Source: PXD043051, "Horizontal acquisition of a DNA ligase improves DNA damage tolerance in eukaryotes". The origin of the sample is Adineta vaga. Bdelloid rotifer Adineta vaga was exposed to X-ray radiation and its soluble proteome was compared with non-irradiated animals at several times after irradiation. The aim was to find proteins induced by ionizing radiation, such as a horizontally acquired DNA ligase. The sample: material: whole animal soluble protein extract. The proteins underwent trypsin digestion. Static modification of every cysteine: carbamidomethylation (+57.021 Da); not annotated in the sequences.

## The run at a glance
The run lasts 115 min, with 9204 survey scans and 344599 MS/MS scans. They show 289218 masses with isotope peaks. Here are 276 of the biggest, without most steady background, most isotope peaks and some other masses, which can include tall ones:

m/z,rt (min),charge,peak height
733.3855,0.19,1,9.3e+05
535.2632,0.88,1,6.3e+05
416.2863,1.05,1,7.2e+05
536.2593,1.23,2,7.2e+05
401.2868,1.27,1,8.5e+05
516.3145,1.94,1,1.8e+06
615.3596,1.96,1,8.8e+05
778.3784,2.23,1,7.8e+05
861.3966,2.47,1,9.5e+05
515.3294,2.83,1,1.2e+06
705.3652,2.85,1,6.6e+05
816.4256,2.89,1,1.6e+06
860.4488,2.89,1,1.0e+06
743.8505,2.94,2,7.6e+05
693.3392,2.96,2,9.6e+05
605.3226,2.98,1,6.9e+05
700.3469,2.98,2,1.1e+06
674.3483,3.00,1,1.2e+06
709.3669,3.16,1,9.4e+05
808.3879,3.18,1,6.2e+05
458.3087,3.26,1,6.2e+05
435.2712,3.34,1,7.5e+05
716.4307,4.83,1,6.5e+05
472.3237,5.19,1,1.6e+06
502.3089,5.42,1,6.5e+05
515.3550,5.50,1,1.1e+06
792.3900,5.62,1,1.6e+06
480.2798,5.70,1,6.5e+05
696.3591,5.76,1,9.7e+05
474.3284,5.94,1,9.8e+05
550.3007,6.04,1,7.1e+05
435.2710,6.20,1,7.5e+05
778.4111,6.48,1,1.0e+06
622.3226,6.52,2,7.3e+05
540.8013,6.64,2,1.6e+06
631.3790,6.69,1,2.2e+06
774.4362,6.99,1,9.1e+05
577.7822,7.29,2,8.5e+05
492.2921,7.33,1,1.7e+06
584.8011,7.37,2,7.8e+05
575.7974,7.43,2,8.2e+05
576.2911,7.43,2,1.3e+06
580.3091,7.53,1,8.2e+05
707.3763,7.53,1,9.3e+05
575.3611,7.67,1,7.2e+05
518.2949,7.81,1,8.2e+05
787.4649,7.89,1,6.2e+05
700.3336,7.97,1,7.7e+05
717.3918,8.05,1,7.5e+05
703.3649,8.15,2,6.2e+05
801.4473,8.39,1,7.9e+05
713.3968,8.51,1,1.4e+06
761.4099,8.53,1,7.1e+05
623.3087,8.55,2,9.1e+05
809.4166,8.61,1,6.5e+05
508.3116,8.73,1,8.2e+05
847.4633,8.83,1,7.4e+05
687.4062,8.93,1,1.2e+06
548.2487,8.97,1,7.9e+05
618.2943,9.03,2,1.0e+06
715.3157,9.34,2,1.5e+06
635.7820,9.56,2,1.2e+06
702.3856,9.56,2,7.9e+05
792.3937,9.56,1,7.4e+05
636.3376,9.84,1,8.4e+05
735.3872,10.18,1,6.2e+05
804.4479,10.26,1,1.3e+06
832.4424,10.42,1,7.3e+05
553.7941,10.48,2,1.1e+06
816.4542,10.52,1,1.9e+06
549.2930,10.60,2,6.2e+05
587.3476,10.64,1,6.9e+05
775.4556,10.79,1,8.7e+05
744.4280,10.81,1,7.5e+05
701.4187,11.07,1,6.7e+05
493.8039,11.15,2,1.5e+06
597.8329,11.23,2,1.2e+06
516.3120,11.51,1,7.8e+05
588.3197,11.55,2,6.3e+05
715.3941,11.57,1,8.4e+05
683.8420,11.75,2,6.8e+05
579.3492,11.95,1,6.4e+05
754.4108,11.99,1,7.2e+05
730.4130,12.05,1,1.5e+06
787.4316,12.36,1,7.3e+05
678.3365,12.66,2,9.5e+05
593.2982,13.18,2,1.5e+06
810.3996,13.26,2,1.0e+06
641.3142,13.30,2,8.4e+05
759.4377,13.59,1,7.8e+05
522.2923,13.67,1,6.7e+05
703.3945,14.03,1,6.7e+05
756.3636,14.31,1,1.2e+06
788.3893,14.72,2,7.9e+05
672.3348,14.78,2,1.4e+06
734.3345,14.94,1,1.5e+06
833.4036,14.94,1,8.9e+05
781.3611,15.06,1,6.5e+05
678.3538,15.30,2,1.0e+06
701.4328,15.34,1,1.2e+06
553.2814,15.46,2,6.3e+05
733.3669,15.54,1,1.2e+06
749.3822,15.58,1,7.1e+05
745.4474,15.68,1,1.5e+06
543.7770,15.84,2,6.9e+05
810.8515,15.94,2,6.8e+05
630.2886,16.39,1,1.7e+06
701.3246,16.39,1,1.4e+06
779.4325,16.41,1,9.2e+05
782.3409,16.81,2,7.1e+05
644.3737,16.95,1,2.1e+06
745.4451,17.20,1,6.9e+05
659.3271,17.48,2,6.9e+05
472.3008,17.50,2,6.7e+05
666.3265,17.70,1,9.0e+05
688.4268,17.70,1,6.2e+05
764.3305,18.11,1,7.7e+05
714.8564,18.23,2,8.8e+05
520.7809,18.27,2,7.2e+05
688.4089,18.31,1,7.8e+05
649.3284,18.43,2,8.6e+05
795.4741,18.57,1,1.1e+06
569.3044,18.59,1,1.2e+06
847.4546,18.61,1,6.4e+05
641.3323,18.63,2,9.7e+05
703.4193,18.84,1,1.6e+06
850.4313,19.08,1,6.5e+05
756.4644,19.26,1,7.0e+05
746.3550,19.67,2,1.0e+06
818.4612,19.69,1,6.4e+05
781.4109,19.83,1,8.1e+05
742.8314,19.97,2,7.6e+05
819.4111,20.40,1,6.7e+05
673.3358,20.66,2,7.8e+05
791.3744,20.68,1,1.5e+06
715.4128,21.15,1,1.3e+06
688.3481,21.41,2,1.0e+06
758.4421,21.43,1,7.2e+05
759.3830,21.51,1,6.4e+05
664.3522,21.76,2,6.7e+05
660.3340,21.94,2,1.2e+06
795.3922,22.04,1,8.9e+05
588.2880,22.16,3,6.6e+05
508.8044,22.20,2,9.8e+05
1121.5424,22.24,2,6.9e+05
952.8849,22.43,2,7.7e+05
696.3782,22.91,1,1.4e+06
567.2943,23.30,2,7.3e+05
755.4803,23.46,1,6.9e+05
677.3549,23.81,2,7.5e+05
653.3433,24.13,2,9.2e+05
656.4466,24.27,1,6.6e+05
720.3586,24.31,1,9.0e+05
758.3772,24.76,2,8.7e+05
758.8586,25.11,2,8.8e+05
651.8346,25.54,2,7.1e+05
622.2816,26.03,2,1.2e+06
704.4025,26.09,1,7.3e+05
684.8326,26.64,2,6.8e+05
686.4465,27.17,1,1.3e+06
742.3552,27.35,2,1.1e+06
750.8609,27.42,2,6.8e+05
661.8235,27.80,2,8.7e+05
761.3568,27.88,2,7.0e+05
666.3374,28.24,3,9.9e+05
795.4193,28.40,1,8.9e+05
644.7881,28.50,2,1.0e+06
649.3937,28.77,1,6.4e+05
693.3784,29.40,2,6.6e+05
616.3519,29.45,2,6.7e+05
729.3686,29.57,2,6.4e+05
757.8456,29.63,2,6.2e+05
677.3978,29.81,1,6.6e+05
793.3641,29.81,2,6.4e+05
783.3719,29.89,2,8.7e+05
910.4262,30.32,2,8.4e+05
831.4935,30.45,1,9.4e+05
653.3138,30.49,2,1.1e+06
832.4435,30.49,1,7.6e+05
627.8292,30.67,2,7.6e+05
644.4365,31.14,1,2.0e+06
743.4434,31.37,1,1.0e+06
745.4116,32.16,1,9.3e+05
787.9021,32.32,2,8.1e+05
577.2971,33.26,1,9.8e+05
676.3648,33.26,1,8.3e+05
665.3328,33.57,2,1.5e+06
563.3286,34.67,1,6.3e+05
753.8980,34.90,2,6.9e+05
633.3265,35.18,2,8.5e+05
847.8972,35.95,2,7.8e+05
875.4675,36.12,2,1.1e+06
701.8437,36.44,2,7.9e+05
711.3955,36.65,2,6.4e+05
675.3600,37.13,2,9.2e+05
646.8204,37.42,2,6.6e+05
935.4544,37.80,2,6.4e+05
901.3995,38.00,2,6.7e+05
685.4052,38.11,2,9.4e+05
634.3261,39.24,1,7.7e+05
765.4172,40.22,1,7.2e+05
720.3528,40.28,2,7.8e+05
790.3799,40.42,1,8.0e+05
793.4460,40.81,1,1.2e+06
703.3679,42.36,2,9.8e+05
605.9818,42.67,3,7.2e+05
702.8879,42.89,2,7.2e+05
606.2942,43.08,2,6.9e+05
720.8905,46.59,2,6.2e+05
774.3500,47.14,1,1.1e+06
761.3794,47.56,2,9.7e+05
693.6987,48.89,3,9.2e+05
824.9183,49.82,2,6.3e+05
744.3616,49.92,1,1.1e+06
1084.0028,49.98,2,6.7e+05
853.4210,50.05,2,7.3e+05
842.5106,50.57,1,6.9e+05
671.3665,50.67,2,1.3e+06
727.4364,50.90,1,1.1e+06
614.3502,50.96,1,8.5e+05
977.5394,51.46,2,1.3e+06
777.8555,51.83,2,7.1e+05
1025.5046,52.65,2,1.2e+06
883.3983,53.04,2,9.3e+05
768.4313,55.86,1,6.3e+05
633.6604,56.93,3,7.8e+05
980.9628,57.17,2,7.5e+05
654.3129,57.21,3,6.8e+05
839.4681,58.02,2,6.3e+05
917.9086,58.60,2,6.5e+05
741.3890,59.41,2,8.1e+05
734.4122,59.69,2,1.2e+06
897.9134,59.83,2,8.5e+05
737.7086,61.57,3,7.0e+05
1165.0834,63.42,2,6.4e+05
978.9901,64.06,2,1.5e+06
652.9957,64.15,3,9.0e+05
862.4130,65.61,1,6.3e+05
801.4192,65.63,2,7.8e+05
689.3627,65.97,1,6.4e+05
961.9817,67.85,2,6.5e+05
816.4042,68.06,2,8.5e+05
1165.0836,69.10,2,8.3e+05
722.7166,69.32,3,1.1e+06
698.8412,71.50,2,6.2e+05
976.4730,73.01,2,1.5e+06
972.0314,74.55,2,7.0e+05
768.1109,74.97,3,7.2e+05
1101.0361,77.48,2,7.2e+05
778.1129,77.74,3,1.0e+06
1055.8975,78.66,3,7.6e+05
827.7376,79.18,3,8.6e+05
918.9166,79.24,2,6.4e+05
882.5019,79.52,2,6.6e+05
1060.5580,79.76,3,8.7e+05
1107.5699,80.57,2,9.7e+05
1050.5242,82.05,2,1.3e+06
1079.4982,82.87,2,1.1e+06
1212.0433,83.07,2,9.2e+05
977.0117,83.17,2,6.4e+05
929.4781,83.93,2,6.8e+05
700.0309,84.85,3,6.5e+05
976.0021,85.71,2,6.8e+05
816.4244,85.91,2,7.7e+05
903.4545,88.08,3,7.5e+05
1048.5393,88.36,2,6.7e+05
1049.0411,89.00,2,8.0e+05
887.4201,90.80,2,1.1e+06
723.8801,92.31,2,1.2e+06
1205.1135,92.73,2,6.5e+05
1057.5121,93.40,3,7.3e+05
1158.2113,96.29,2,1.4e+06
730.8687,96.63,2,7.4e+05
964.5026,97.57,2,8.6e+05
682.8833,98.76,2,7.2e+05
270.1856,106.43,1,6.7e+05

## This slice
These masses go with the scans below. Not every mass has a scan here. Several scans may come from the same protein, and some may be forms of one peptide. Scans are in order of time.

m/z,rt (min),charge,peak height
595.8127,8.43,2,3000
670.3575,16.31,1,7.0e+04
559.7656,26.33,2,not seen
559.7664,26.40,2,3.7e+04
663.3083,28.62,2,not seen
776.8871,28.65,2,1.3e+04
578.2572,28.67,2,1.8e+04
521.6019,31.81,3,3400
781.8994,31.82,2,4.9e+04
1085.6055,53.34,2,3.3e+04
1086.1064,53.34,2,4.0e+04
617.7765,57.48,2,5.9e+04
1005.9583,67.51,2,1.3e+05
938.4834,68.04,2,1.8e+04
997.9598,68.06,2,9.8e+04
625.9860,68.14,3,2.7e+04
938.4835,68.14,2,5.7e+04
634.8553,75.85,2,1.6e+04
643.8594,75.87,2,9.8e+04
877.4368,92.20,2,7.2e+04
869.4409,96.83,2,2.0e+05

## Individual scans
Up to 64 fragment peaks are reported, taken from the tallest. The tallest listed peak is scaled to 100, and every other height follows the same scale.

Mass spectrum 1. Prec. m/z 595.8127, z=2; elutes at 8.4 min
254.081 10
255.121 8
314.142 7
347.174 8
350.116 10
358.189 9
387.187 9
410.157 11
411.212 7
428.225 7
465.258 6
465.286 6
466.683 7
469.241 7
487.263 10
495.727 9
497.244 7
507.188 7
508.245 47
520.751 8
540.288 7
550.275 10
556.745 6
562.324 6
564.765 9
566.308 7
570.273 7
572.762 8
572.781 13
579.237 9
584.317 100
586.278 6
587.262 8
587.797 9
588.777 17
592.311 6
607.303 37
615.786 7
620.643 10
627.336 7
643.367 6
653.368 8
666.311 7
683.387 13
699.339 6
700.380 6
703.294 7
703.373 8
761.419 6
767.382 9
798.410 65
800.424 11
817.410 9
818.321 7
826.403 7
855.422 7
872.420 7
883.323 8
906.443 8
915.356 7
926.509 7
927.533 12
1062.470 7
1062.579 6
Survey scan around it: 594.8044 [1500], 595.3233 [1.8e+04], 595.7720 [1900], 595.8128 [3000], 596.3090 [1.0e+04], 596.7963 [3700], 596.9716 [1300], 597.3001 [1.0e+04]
Best hit: TYKDVPPNTR - strong, 90%
Marked peaks: y4 487.263, b4 508.245, y5-H2O 566.308, y5 584.317, b5 607.303, y6 683.387, y7 798.410, y8 926.509

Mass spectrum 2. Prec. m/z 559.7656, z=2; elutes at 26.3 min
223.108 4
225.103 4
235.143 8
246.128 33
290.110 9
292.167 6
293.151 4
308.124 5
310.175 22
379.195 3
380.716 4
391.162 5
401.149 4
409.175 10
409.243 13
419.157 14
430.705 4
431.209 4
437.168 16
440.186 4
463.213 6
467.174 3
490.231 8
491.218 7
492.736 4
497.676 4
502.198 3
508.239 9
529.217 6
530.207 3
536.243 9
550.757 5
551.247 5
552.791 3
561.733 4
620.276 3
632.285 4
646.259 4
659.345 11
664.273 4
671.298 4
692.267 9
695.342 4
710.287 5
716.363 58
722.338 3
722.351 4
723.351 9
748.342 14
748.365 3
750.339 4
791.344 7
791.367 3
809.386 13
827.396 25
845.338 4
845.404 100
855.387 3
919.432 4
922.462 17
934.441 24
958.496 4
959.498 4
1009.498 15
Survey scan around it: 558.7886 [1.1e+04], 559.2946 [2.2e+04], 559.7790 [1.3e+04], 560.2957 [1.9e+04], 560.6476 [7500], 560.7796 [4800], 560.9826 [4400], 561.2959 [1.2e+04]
Best hit: CIEGSYVYK - very strong, 99%
Marked peaks: a2 246.128, y2-H2O 292.167, y2-NH3 293.151, int(GSY) 308.124, y2 310.175, y3 409.243, int(EGSY) 437.168, b5-H2O 529.217, precursor-H2O^2 550.757, precursor-NH3^2 551.247, y5 659.345, b6-H2O 692.267, b6 710.287, y6 716.363, b7-H2O 791.344, y7-H2O 827.396, y7 845.404, y8 958.496, y8+i 959.498

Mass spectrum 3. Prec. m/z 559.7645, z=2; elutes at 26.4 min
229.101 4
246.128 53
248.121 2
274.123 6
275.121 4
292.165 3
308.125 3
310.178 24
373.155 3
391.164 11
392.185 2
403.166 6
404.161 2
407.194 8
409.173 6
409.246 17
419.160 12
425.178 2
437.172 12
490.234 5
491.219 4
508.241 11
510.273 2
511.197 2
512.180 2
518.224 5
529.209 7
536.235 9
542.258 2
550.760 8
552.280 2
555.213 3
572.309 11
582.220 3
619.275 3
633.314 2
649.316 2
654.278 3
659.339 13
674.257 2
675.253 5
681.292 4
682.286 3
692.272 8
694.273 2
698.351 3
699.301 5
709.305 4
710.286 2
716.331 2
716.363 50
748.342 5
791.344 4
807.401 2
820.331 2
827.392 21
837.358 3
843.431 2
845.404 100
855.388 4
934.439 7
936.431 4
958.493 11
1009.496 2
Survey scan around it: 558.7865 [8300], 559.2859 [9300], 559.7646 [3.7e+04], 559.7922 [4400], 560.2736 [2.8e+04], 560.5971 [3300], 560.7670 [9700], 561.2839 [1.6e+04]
Same precursor as scan 2 and at about the same time. Shared peaks include scan 2's b6, y2, y3, y5, y6, y7 and y8.
Best hit: CIEGSYVYK - very strong, 99%
Marked peaks: a2 246.128, b2 274.123, y2-H2O 292.165, int(GSY) 308.125, y2 310.178, b3 403.166, int(GSYV) 407.194, y3 409.246, b5-H2O 529.209, precursor-H2O^2 550.760, y4 572.309, y5 659.339, a6 682.286, b6-H2O 692.272, y6-H2O 698.351, b6 710.286, y6 716.363, b7-H2O 791.344, y7-H2O 827.392, y7 845.404, y8 958.493

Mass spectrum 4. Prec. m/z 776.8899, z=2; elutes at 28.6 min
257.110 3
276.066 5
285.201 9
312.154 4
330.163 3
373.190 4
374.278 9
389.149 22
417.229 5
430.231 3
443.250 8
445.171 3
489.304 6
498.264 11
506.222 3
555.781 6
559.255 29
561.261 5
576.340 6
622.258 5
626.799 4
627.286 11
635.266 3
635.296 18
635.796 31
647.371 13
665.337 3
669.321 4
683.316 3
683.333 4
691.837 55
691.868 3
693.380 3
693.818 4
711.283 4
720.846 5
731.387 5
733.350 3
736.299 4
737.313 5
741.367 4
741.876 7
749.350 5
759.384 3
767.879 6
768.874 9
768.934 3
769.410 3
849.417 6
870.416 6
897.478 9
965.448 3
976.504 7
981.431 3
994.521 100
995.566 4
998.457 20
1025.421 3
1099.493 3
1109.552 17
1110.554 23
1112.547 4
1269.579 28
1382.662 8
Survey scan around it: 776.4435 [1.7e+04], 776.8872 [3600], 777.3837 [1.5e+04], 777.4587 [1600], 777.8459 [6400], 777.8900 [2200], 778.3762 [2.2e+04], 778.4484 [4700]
Best hit: AVICDPSYASDKVK - very strong, 99%
Marked peaks: int(CD) 276.066, int(VIC) 373.190, y3 374.278, int(ICD) 389.149, int(SDKV) 430.231, y4 489.304, int(PSYAS) 506.222, b5 559.255, y5 576.340, y11^2 635.296, y6 647.371, y12-NH3^2 683.316, y12^2 691.837, y13^2 741.367, precursor-H2O^2 767.879, y8 897.478, y9-H2O 976.504, y9 994.521, y10 1109.552, y11 1269.579, y12 1382.662

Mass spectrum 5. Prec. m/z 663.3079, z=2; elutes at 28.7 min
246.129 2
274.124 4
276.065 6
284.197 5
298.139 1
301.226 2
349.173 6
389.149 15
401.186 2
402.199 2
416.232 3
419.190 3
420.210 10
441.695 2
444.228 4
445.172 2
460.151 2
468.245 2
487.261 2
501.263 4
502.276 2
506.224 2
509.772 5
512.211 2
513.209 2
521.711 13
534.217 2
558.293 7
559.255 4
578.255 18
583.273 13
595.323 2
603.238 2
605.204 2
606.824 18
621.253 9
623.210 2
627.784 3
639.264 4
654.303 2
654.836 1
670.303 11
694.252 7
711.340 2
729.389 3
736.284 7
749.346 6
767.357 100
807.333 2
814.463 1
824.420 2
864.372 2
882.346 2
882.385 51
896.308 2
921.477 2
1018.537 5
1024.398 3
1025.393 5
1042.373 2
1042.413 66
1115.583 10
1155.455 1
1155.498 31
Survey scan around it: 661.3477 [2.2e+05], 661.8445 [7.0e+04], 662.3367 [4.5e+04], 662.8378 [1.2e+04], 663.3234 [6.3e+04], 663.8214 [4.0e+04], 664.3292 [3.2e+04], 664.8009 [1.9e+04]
Against scan 4, this peptide measures about 227.16 Da lighter. Shared peaks include that scan's b5. Shifted by that mass: scan 4's y5 to 349.173 (y3 here), y6 to 420.210 (y4 here), y8 to 670.303 (y6 here), y9 to 767.357 (y7 here), y10 to 882.385 (y8 here).
Best hit: AVICDPSYASDK - very strong, 99%
Marked peaks: int(IC-CO) 246.129, int(IC) 274.124, int(CD) 276.065, b3 284.197, y3 349.173, int(ICD) 389.149, y4-H2O 402.199, a4 416.232, int(PSYA) 419.190, y4 420.210, y8^2 441.695, b4 444.228, int(CDPS) 460.151, int(PSYAS) 506.224, y9^2 521.711, b5 559.255, y10^2 578.255, y5 583.273, int(PSYASD) 621.253, y11^2 627.784, precursor-H2O^2 654.303, y6 670.303, y7-H2O 749.346, y7 767.357, y8-H2O 864.372, y8 882.385, y9-H2O 1024.398, y9-NH3 1025.393, y9 1042.413, y10 1155.498

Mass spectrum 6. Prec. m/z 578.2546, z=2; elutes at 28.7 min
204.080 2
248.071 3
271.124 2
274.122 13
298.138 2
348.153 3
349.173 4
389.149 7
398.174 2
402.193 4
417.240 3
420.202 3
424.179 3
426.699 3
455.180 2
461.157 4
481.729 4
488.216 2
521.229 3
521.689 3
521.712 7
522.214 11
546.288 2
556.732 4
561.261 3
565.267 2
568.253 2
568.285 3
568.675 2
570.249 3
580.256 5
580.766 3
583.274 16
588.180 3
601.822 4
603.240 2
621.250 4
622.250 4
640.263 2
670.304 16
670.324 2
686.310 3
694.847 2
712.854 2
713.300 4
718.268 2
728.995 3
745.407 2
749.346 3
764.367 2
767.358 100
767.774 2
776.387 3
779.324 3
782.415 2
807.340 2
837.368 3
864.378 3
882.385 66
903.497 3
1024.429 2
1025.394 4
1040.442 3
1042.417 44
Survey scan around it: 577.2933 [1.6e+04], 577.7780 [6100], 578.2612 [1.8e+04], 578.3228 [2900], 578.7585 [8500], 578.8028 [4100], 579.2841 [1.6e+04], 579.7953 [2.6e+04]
Relative to scan 5, the neutral mass is about 170.11 Da lighter. Shared peaks include that scan's y3, y5, y6, y7, y8, y9 and y9^2. Moved by the same mass: scan 5's b4 to 274.122 (b2 here), b5 to 389.149 (b3 here).
Best hit: ICDPSYASDK - very strong, 99%
Marked peaks: b2 274.122, int(PSY) 348.153, y3 349.173, b3 389.149, y9^2 521.712, y5-H2O 565.267, y5 583.274, int(PSYASD) 621.250, y6 670.304, y7-H2O 749.346, y7 767.358, b7 807.340, y8-H2O 864.378, y8 882.385, y9-NH3 1025.394, y9 1042.417

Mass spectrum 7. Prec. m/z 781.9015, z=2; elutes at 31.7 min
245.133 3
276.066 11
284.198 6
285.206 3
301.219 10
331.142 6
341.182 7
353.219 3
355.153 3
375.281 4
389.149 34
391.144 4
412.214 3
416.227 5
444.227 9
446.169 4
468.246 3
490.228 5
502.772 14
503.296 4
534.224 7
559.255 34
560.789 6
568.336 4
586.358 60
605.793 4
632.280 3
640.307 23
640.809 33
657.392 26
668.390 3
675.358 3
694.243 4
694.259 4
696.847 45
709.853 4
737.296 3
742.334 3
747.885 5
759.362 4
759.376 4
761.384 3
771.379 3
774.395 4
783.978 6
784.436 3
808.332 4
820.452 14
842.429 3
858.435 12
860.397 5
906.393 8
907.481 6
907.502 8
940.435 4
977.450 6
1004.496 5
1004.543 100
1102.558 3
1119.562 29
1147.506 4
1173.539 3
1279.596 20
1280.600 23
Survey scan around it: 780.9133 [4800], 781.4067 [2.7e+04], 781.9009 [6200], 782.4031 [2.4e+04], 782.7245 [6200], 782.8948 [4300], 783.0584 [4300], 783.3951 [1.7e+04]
Best hit: AVICDPSYAPDKVK - very strong, 99%
Marked peaks: int(CD) 276.066, b3 284.198, int(PDK) 341.182, int(ICD) 389.149, b4 444.227, y9^2 502.772, b5 559.255, y5-H2O 568.336, y5 586.358, y11^2 640.307, y11^2+i 640.809, y6 657.392, y12^2 696.847, y7 820.452, b8 906.393, y8 907.481, b9 977.450, y9 1004.543, y10-NH3 1102.558, y10 1119.562, y11 1279.596, y11+i 1280.600

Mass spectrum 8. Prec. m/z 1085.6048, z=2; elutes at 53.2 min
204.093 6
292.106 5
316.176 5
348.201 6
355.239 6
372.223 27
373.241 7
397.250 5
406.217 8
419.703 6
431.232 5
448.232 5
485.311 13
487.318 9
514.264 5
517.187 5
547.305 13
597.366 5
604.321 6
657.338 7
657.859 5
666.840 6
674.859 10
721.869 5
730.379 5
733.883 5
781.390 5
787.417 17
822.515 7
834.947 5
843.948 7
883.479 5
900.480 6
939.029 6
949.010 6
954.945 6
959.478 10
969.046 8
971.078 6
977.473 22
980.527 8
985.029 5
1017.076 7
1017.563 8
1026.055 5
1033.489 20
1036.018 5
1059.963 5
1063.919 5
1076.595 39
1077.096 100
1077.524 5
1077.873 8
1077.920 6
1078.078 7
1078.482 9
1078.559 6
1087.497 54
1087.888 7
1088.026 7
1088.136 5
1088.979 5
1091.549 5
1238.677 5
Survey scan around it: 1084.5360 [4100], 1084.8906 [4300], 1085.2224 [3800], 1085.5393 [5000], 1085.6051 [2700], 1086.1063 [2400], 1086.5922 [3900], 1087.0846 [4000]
Best hit: HPVNVGSNSPPGSVQIIIPQK selected as M+2 - moderate, 75%
Marked peaks: b3-H2O 316.176, y3 372.223, b4 448.232, y4 485.311, b5 547.305, b6 604.321, y7-NH3 822.515

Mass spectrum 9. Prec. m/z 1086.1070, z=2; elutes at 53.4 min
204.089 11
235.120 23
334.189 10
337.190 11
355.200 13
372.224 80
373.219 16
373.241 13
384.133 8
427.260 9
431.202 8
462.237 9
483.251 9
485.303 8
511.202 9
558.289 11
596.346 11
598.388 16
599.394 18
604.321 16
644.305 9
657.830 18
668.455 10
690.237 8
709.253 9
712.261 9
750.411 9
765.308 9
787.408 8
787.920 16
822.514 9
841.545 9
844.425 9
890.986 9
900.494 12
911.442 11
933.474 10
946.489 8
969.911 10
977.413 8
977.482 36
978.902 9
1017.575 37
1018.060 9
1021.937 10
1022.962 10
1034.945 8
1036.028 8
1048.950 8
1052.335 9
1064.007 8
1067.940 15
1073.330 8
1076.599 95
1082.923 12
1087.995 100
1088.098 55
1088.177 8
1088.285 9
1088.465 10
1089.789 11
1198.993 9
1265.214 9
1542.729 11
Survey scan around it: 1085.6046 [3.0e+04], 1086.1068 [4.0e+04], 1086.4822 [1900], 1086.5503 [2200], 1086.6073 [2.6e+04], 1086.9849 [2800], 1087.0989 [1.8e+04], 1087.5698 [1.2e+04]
Best hit: HPVNVGSNSPPGSVQIIIPQK selected as M+3 - moderate, 75%
Marked peaks: b2 235.120, b3 334.189, y3-NH3 355.200, y3 372.224, b4-NH3 431.202, y4 485.303, y5 598.388, y5+i 599.394, b6 604.321, y7-NH3 822.514

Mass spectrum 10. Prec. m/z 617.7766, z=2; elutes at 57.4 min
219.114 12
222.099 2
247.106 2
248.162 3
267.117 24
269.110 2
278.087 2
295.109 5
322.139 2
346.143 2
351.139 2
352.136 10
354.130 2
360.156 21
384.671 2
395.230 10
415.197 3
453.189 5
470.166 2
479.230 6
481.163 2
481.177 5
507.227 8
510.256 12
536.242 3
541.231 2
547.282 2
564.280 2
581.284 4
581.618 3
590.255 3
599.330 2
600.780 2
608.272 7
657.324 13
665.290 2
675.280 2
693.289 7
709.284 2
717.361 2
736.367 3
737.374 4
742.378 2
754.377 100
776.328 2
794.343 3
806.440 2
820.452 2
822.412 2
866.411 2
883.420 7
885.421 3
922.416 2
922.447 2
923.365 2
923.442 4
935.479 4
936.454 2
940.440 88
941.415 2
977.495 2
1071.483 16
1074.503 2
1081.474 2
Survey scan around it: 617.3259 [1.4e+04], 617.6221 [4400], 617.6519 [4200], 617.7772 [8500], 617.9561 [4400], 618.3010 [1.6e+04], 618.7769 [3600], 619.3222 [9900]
Best hit: YMGEPFDFTK - very strong, 99%
Marked peaks: y2 248.162, a2 267.117, b2 295.109, b3 352.136, int(PFD) 360.156, y3 395.230, b4 481.177, int(PFDF) 507.227, y4 510.256, y9^2 536.242, int(PFDFT) 608.272, y5 657.324, y6-H2O 736.367, y6 754.377, y7 883.420, y8 940.440, y9 1071.483

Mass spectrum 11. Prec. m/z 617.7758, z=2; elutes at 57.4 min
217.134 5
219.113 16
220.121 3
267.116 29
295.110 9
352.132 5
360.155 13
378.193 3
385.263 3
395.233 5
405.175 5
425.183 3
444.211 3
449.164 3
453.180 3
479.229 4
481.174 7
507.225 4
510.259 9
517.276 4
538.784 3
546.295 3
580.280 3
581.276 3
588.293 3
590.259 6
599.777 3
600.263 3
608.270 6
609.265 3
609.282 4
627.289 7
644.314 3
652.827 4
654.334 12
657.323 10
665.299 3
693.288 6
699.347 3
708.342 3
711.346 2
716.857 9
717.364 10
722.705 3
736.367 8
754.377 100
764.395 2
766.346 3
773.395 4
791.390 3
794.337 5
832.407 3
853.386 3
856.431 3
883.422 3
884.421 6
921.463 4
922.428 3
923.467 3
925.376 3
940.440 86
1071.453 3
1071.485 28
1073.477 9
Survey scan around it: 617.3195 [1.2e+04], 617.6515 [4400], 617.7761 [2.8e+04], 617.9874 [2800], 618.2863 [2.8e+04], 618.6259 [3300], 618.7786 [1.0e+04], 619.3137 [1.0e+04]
The same precursor as scan 10 and at about the same time. The peaks in common include that scan's b4, y3, y4, y5, y6, y7, y8 and y9.
Best hit: YMGEPFDFTK - very strong, 99%
Marked peaks: a2 267.116, b2 295.110, b3 352.132, int(PFD) 360.155, y3 395.233, a4 453.180, b4 481.174, int(PFDF) 507.225, y4 510.259, int(PFDFT) 608.270, precursor-NH3^2 609.265, y5 657.323, y6-H2O 736.367, y6 754.377, y7 883.422, y8-H2O 922.428, y8 940.440, y9 1071.485

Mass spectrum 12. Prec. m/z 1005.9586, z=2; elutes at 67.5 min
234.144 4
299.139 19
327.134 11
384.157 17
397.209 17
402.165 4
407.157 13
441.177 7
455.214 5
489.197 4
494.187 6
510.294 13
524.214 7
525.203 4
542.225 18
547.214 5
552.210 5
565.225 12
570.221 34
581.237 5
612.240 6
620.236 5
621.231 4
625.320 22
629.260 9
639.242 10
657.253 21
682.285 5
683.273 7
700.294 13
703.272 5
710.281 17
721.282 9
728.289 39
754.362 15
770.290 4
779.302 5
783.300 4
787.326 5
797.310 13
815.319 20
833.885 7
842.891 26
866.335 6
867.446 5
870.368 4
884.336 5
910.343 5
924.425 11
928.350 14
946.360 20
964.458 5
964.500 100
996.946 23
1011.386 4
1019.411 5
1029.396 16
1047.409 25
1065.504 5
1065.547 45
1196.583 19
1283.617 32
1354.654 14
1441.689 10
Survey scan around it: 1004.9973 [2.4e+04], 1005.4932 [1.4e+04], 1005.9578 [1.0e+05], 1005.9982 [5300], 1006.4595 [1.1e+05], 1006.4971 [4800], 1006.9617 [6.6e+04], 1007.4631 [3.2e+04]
Best hit: YYGGESASMTPLEDLYSK - very strong, 99%
Marked peaks: y2 234.144, a2 299.139, b2 327.134, b3 384.157, y3 397.209, int(YGGE) 407.157, b4 441.177, int(PLED) 455.214, y4 510.294, a5 542.225, b5-H2O 552.210, b5 570.221, y5 625.320, a6 629.260, b6-H2O 639.242, b6 657.253, a7 700.294, b7-H2O 710.281, b7 728.289, y6 754.362, a8 787.326, b8-H2O 797.310, b8 815.319, y16-H2O^2 833.885, y16^2 842.891, y7 867.446, y17^2 924.425, b9-H2O 928.350, b9 946.360, y8 964.500, precursor-H2O^2 996.946, a10 1019.411, b10-H2O 1029.396, b10 1047.409, y9 1065.547, y10 1196.583, y11 1283.617, y12 1354.654, y13 1441.689

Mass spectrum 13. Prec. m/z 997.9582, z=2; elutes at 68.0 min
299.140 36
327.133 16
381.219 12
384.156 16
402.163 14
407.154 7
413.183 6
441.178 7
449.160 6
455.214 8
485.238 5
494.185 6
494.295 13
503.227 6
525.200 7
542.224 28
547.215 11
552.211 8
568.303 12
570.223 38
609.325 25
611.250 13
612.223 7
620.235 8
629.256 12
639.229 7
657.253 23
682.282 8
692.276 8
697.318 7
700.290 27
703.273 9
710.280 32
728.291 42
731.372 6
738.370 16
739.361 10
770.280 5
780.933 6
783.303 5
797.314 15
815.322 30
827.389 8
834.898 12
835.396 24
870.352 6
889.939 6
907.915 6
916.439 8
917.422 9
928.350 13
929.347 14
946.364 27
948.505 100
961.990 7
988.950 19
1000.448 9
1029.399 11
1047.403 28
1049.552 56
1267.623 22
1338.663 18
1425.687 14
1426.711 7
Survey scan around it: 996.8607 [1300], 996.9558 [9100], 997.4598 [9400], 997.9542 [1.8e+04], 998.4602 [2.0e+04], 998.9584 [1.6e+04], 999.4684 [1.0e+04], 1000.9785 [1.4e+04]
Best hit: YYGGESASMTPLEDLYAK - very strong, 99%
Marked peaks: a2 299.140, b2 327.133, y3 381.219, b3 384.156, int(YGGE) 407.154, a4 413.183, b4 441.178, int(PLED) 455.214, y4 494.295, a5 542.224, b5-H2O 552.211, int(PLEDL) 568.303, b5 570.223, y5 609.325, a6 629.256, b6 657.253, a7 700.290, b7-H2O 710.280, b7 728.291, y6 738.370, b8-H2O 797.314, b8 815.322, y16^2 834.898, y16^2+i 835.396, y17-NH3^2 907.915, b9-H2O 928.350, b9-H2O+i 929.347, b9 946.364, y8 948.505, precursor-H2O^2 988.950, b10-H2O 1029.399, b10 1047.403, y9 1049.552, y11 1267.623, y12 1338.663, y13 1425.687

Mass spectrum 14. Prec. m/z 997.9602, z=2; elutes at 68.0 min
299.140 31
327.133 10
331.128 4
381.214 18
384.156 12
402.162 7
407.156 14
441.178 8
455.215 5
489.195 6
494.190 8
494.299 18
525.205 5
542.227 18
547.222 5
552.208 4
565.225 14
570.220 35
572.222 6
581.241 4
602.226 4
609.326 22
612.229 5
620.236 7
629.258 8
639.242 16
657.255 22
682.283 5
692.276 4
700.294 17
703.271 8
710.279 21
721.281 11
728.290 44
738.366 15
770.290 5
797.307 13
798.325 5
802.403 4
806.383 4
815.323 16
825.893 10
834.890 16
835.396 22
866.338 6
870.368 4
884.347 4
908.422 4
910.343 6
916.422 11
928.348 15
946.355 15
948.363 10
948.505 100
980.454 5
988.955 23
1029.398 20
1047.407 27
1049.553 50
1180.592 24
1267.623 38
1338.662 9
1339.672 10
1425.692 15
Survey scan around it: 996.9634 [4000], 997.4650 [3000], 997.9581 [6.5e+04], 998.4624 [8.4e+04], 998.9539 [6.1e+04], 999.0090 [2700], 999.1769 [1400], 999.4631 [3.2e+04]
The same precursor as scan 13 and at about the same time. Shared peaks include scan 13's y5, y6, y8, y9, y11, y12, y13 and y16^2.
Best hit: YYGGESASMTPLEDLYAK - very strong, 99%
Marked peaks: a2 299.140, b2 327.133, int(GGES) 331.128, y3 381.214, b3 384.156, int(YGGE) 407.156, b4 441.178, int(PLED) 455.215, y4 494.299, a5 542.227, b5-H2O 552.208, b5 570.220, y5 609.326, a6 629.258, b6-H2O 639.242, b6 657.255, a7 700.294, b7-H2O 710.279, b7 728.290, y6 738.366, b8-H2O 797.307, y15^2 806.383, b8 815.323, y16-H2O^2 825.893, y16^2 834.890, y16^2+i 835.396, y17^2 916.422, b9-H2O 928.348, b9 946.355, y8 948.505, precursor-H2O^2 988.955, b10-H2O 1029.398, b10 1047.407, y9 1049.553, y10 1180.592, y11 1267.623, y12 1338.662, y12+i 1339.672, y13 1425.692

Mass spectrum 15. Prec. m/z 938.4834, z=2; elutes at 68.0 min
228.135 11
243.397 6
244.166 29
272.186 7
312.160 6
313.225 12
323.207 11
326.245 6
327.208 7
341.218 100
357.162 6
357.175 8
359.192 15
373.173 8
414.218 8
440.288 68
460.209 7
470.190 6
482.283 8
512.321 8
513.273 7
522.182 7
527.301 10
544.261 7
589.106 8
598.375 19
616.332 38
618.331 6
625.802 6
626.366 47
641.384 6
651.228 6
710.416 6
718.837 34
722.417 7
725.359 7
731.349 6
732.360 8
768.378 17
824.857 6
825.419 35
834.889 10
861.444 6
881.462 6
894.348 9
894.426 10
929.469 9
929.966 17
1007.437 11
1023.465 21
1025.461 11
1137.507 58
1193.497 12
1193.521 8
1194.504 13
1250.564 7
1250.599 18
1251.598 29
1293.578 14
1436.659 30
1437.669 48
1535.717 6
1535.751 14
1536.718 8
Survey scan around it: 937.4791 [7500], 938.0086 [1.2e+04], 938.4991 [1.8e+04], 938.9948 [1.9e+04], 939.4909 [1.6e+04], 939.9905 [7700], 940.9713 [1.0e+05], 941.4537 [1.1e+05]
Best hit: none found

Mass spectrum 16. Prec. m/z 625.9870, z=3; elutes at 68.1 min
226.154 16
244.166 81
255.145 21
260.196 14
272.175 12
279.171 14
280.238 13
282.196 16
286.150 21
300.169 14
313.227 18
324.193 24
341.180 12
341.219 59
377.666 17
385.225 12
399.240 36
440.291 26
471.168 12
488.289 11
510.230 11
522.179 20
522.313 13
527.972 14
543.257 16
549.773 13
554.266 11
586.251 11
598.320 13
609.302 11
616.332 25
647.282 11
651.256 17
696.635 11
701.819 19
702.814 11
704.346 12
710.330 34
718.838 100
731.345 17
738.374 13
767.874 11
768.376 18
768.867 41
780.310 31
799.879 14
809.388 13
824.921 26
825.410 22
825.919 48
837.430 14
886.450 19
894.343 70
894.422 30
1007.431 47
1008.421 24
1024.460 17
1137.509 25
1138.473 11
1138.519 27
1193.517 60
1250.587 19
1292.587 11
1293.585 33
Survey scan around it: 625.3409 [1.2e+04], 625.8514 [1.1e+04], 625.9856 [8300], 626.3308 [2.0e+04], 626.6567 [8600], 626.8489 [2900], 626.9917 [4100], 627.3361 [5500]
Best hit: NLLVWVNE(me)YDEKDPK - weak, 50%
Marked peaks: y2-H2O 226.154, y2 244.166, a3 313.227, b3-NH3 324.193, y3-H2O 341.180, b3 341.219, int(VWV) 385.225, int(LVW) 399.240, b4 440.291, y8-H2O^2 510.230, int(WVNE(me)) 543.257, y5-H2O 598.320, y5 616.332, y11-NH3^2 710.330, y11^2 718.838, y12^2 768.376, y13^2 824.921, y7 894.422, y10 1250.587

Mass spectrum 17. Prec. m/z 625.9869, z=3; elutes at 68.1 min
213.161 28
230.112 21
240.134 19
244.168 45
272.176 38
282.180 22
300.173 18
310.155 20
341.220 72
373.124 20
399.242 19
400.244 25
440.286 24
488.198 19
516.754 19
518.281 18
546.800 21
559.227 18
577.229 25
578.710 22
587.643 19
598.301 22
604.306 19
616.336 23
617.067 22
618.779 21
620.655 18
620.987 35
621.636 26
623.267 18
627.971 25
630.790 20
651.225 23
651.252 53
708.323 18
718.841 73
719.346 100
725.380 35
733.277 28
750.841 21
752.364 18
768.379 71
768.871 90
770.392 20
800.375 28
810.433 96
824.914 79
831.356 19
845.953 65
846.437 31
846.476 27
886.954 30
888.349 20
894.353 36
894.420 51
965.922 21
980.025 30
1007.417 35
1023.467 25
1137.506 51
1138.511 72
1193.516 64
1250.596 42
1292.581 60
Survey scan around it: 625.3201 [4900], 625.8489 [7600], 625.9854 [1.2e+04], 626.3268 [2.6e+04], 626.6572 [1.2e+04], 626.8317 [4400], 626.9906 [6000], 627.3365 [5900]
Best hit: no confident match

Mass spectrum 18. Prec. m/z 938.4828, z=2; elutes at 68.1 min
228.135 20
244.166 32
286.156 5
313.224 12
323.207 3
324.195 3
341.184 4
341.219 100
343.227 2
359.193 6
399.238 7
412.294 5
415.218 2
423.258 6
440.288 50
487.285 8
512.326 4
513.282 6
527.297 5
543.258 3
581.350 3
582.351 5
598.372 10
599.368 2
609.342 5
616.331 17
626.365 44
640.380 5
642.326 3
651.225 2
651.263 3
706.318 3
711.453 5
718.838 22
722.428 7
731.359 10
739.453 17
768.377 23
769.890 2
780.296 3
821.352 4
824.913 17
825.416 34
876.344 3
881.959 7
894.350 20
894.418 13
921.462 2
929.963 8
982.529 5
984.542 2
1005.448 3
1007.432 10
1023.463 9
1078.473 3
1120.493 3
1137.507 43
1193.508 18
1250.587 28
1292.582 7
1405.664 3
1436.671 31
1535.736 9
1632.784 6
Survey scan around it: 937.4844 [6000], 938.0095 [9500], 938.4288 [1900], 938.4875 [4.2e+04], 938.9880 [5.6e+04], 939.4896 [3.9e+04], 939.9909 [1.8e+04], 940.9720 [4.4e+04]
Best hit: not identified

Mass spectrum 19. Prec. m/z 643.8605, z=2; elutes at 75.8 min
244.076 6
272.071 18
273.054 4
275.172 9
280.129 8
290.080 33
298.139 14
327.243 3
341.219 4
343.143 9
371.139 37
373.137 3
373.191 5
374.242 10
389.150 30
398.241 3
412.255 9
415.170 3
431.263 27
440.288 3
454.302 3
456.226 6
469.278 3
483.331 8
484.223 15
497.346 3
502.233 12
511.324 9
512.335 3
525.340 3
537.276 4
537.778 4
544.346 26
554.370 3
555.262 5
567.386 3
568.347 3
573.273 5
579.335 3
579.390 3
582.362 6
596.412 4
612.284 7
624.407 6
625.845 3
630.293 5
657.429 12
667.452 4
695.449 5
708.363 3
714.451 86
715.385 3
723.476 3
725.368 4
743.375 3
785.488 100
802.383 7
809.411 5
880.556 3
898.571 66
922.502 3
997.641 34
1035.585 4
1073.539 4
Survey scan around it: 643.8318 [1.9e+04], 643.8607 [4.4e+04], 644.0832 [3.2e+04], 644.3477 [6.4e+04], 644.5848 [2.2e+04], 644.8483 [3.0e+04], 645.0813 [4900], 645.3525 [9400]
Best hit: ECVLAGLLGVAGK - very strong, 99%
Marked peaks: b2-H2O 272.071, y3 275.172, b2 290.080, int(VLAG) 341.219, b3-H2O 371.139, int(CVL) 373.191, y4 374.242, b3 389.150, y5 431.263, b4-H2O 484.223, b4 502.233, y6 544.346, b5-H2O 555.262, b5 573.273, y12^2 579.335, b6-H2O 612.284, b6 630.293, y7 657.429, y8 714.451, a7 715.385, b7-H2O 725.368, b7 743.375, y9 785.488, y10 898.571, y11 997.641

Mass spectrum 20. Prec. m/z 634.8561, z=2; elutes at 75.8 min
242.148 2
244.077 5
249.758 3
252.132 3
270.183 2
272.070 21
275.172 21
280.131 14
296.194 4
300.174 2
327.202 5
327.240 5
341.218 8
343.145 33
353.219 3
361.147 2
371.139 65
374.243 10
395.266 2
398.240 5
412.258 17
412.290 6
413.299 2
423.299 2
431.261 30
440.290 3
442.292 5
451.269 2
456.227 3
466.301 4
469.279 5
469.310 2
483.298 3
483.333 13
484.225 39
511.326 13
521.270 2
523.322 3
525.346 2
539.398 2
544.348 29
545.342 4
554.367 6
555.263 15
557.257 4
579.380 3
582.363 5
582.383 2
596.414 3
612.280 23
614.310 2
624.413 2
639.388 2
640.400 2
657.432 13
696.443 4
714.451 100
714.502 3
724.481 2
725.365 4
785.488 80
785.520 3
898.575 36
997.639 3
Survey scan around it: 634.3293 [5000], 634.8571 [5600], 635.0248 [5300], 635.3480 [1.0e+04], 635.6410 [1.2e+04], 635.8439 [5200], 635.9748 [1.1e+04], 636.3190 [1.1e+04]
Compared with scan 19, this peptide measures about 18.01 Da lighter. The peaks in common include scan 19's y4, y5, y6, y7, y8, y9, y10 and y11. Moved by the same mass: that scan's b2 to 272.070, b3 to 371.139, b4 to 484.225, b5 to 555.263, b6 to 612.280.
Best hit: (pyro)-ECVLAGLLGVAGK - strong, 90%
Marked peaks: a2 244.077, int(LGV) 270.183, b2 272.070, y3 275.172, int(VLAG) 341.218, a3 343.145, b3 371.139, y4 374.243, y5 431.261, a4 456.227, b4 484.225, y6 544.348, b5 555.263, b6 612.280, y7-NH3 640.400, y7 657.432, y8 714.451, b7 725.365, y9 785.488, y10 898.575, y11 997.639

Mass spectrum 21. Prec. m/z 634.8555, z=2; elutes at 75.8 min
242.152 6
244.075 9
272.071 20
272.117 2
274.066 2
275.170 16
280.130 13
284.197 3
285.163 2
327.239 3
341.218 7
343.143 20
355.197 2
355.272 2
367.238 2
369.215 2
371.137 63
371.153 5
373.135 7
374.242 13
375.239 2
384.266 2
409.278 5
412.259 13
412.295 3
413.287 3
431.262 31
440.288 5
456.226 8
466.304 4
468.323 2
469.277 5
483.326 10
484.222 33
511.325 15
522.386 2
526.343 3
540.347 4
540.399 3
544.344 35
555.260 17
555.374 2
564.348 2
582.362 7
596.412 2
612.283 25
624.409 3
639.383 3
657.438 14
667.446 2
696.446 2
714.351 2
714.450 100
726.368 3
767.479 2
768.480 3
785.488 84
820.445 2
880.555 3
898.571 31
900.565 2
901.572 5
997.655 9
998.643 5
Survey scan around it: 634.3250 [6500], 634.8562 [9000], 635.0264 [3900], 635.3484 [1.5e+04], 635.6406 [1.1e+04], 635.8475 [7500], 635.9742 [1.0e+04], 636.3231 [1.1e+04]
Same precursor as scan 20 and at about the same time. Shared peaks include scan 20's y4, y5, y6, y7, y8, y9, y10 and y11.
Best hit: (pyro)-ECVLAGLLGVAGK - strong, 90%
Marked peaks: int(LAG) 242.152, a2 244.075, b2 272.071, y3 275.170, int(VLA) 284.197, int(VLAG) 341.218, a3 343.143, b3 371.137, y4 374.242, y5 431.262, a4 456.226, b4 484.222, y6 544.344, b5 555.260, b6 612.283, y7 657.438, y8 714.450, y9 785.488, b8-H2O 820.445, y10 898.571, y11 997.655

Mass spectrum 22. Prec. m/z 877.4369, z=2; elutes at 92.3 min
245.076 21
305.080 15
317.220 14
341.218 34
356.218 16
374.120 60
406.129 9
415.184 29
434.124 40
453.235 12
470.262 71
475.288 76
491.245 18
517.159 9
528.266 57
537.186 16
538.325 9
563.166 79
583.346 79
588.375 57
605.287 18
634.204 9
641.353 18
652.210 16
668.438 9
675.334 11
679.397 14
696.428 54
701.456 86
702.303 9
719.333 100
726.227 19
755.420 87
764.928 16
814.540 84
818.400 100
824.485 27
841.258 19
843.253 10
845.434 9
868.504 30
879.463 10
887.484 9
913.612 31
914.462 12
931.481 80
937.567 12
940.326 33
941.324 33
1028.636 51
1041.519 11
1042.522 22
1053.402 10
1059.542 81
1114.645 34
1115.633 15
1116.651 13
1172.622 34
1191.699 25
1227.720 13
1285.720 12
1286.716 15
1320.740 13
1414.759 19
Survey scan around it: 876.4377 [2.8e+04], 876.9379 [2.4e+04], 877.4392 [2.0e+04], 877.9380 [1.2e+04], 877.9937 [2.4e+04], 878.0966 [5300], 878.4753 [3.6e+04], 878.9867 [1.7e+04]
Best hit: (ac)-M(ox)DEEYDVILLGTGLK - very strong, 99%
Marked peaks: b2 305.080, y3 317.220, int(DEE) 374.120, a3 406.129, b3 434.124, y5 475.288, int(DEEY) 537.186, b4 563.166, y6 588.375, y7 701.456, b5 726.227, y8 814.540, b6 841.258, precursor-CH4SO^2 845.434, y9 913.612, b7 940.326, b7+i 941.324, y10 1028.636, b8 1053.402, y11 1191.699, y12 1320.740
Further peaks fit a co-eluting peptide: DADILIFVIPHQFVK, charge 2, m/z 878.00; its peaks: b4 415.184, b5 528.266, b6 641.353, y6 755.420, y7 868.504, b8 887.484, y9 1114.645, y10 1227.720

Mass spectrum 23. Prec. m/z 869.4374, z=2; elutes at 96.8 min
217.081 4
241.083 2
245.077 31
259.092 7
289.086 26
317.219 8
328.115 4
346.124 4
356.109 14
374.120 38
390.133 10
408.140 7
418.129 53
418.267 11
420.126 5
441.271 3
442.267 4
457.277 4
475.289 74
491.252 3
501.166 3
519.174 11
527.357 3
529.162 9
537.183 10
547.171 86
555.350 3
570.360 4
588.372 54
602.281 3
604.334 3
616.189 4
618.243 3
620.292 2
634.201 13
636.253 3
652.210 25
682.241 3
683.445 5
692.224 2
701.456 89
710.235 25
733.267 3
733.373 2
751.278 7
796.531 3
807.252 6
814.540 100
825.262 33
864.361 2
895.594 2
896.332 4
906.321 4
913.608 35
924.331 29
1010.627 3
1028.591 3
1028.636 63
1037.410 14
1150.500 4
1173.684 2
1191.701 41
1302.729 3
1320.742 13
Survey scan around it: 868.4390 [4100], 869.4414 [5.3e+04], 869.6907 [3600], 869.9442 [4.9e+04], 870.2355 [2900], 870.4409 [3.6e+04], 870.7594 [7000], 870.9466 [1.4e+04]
Compared with scan 22, this peptide measures about 16.00 Da lighter. The peaks in common include scan 22's y5, y6, y7, y8, y9, y10, y11 and y12. Shifted by that mass: that scan's b2 to 289.086, b3 to 418.129, b4 to 547.171, b5 to 710.235, b6 to 825.262.
Best hit: (ac)-MDEEYDVILLGTGLK - very strong, 99%
Marked peaks: int(DE-CO) 217.081, int(EE-H2O) 241.083, int(DE) 245.077, int(EE) 259.092, b2 289.086, y3 317.219, int(DEE-H2O) 356.109, int(DEE) 374.120, a3 390.133, int(EYD) 408.140, b3 418.129, y4 418.267, int(DVIL) 441.271, y5-H2O 457.277, y5 475.289, int(YDVI) 491.252, a4 519.174, b4-H2O 529.162, int(DEEY) 537.183, b4 547.171, y6-H2O 570.360, y6 588.372, a5 682.241, y7-H2O 683.445, b5-H2O 692.224, y7 701.456, b5 710.235, y8-H2O 796.531, b6-H2O 807.252, y8 814.540, b6 825.262, y9-H2O 895.594, a7 896.332, b7-H2O 906.321, y9 913.608, b7 924.331, y10-H2O 1010.627, y10 1028.636, b8 1037.410, b9 1150.500, y11-H2O 1173.684, y11 1191.701, y12-H2O 1302.729, y12 1320.742

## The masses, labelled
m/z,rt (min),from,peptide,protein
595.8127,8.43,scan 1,TYKDVPPNTR,a variant or close relative of DUF4200 domain-containing protein (A0A813YV36)
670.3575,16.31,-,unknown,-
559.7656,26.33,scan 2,CIEGSYVYK,DUF4200 domain-containing protein (A0A813YV36)
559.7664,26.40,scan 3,CIEGSYVYK,DUF4200 domain-containing protein (A0A813YV36)
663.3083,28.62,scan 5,AVICDPSYASDK,a variant or close relative of DUF4200 domain-containing protein (A0A813YV36)
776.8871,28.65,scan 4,AVICDPSYASDKVK,a variant or close relative of DUF4200 domain-containing protein (A0A813YV36)
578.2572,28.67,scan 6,ICDPSYASDK,a variant or close relative of DUF4200 domain-containing protein (A0A813YV36)
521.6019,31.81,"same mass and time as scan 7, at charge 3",AVICDPSYAPDKVK,a variant or close relative of DUF4200 domain-containing protein (A0A813YV36)
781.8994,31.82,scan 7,AVICDPSYAPDKVK,a variant or close relative of DUF4200 domain-containing protein (A0A813YV36)
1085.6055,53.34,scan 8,HPVNVGSNSPPGSVQIIIPQK selected as M+2 (uncertain),"a variant or close relative of DUF4200 domain-containing protein (A0A813YV36), if the peptide is right"
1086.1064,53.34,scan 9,HPVNVGSNSPPGSVQIIIPQK selected as M+3 (uncertain),"a variant or close relative of DUF4200 domain-containing protein (A0A813YV36), if the peptide is right"
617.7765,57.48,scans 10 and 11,YMGEPFDFTK,a variant or close relative of DUF4200 domain-containing protein (A0A813YV36)
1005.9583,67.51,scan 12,YYGGESASMTPLEDLYSK,DUF4200 domain-containing protein (A0A813YV36)
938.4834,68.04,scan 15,unknown,-
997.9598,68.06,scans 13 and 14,YYGGESASMTPLEDLYAK,a variant or close relative of DUF4200 domain-containing protein (A0A813YV36)
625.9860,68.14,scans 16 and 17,NLLVWVNE(me)YDEKDPK (only a guess),"a variant or close relative of DUF4200 domain-containing protein (A0A813YV36), if the peptide is right"
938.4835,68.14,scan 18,unknown,-
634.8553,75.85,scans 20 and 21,(pyro)-ECVLAGLLGVAGK,DUF4200 domain-containing protein (A0A813YV36)
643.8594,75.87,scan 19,ECVLAGLLGVAGK,DUF4200 domain-containing protein (A0A813YV36)
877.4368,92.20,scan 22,(ac)-M(ox)DEEYDVILLGTGLK,DUF4200 domain-containing protein (A0A813YV36)
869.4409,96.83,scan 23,(ac)-MDEEYDVILLGTGLK,DUF4200 domain-containing protein (A0A813YV36)

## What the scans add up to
- Scans 1, 2, 3, 4, 5, 6, 7, 10, 11, 12, 13, 14, 19, 20, 21, 22 and 23: 11 peptides of DUF4200 domain-containing protein (XAT740_LOCUS7468, A0A813YV36, Adineta ricciae) or of its close relatives. Scans 8, 9 and 16 may belong here too.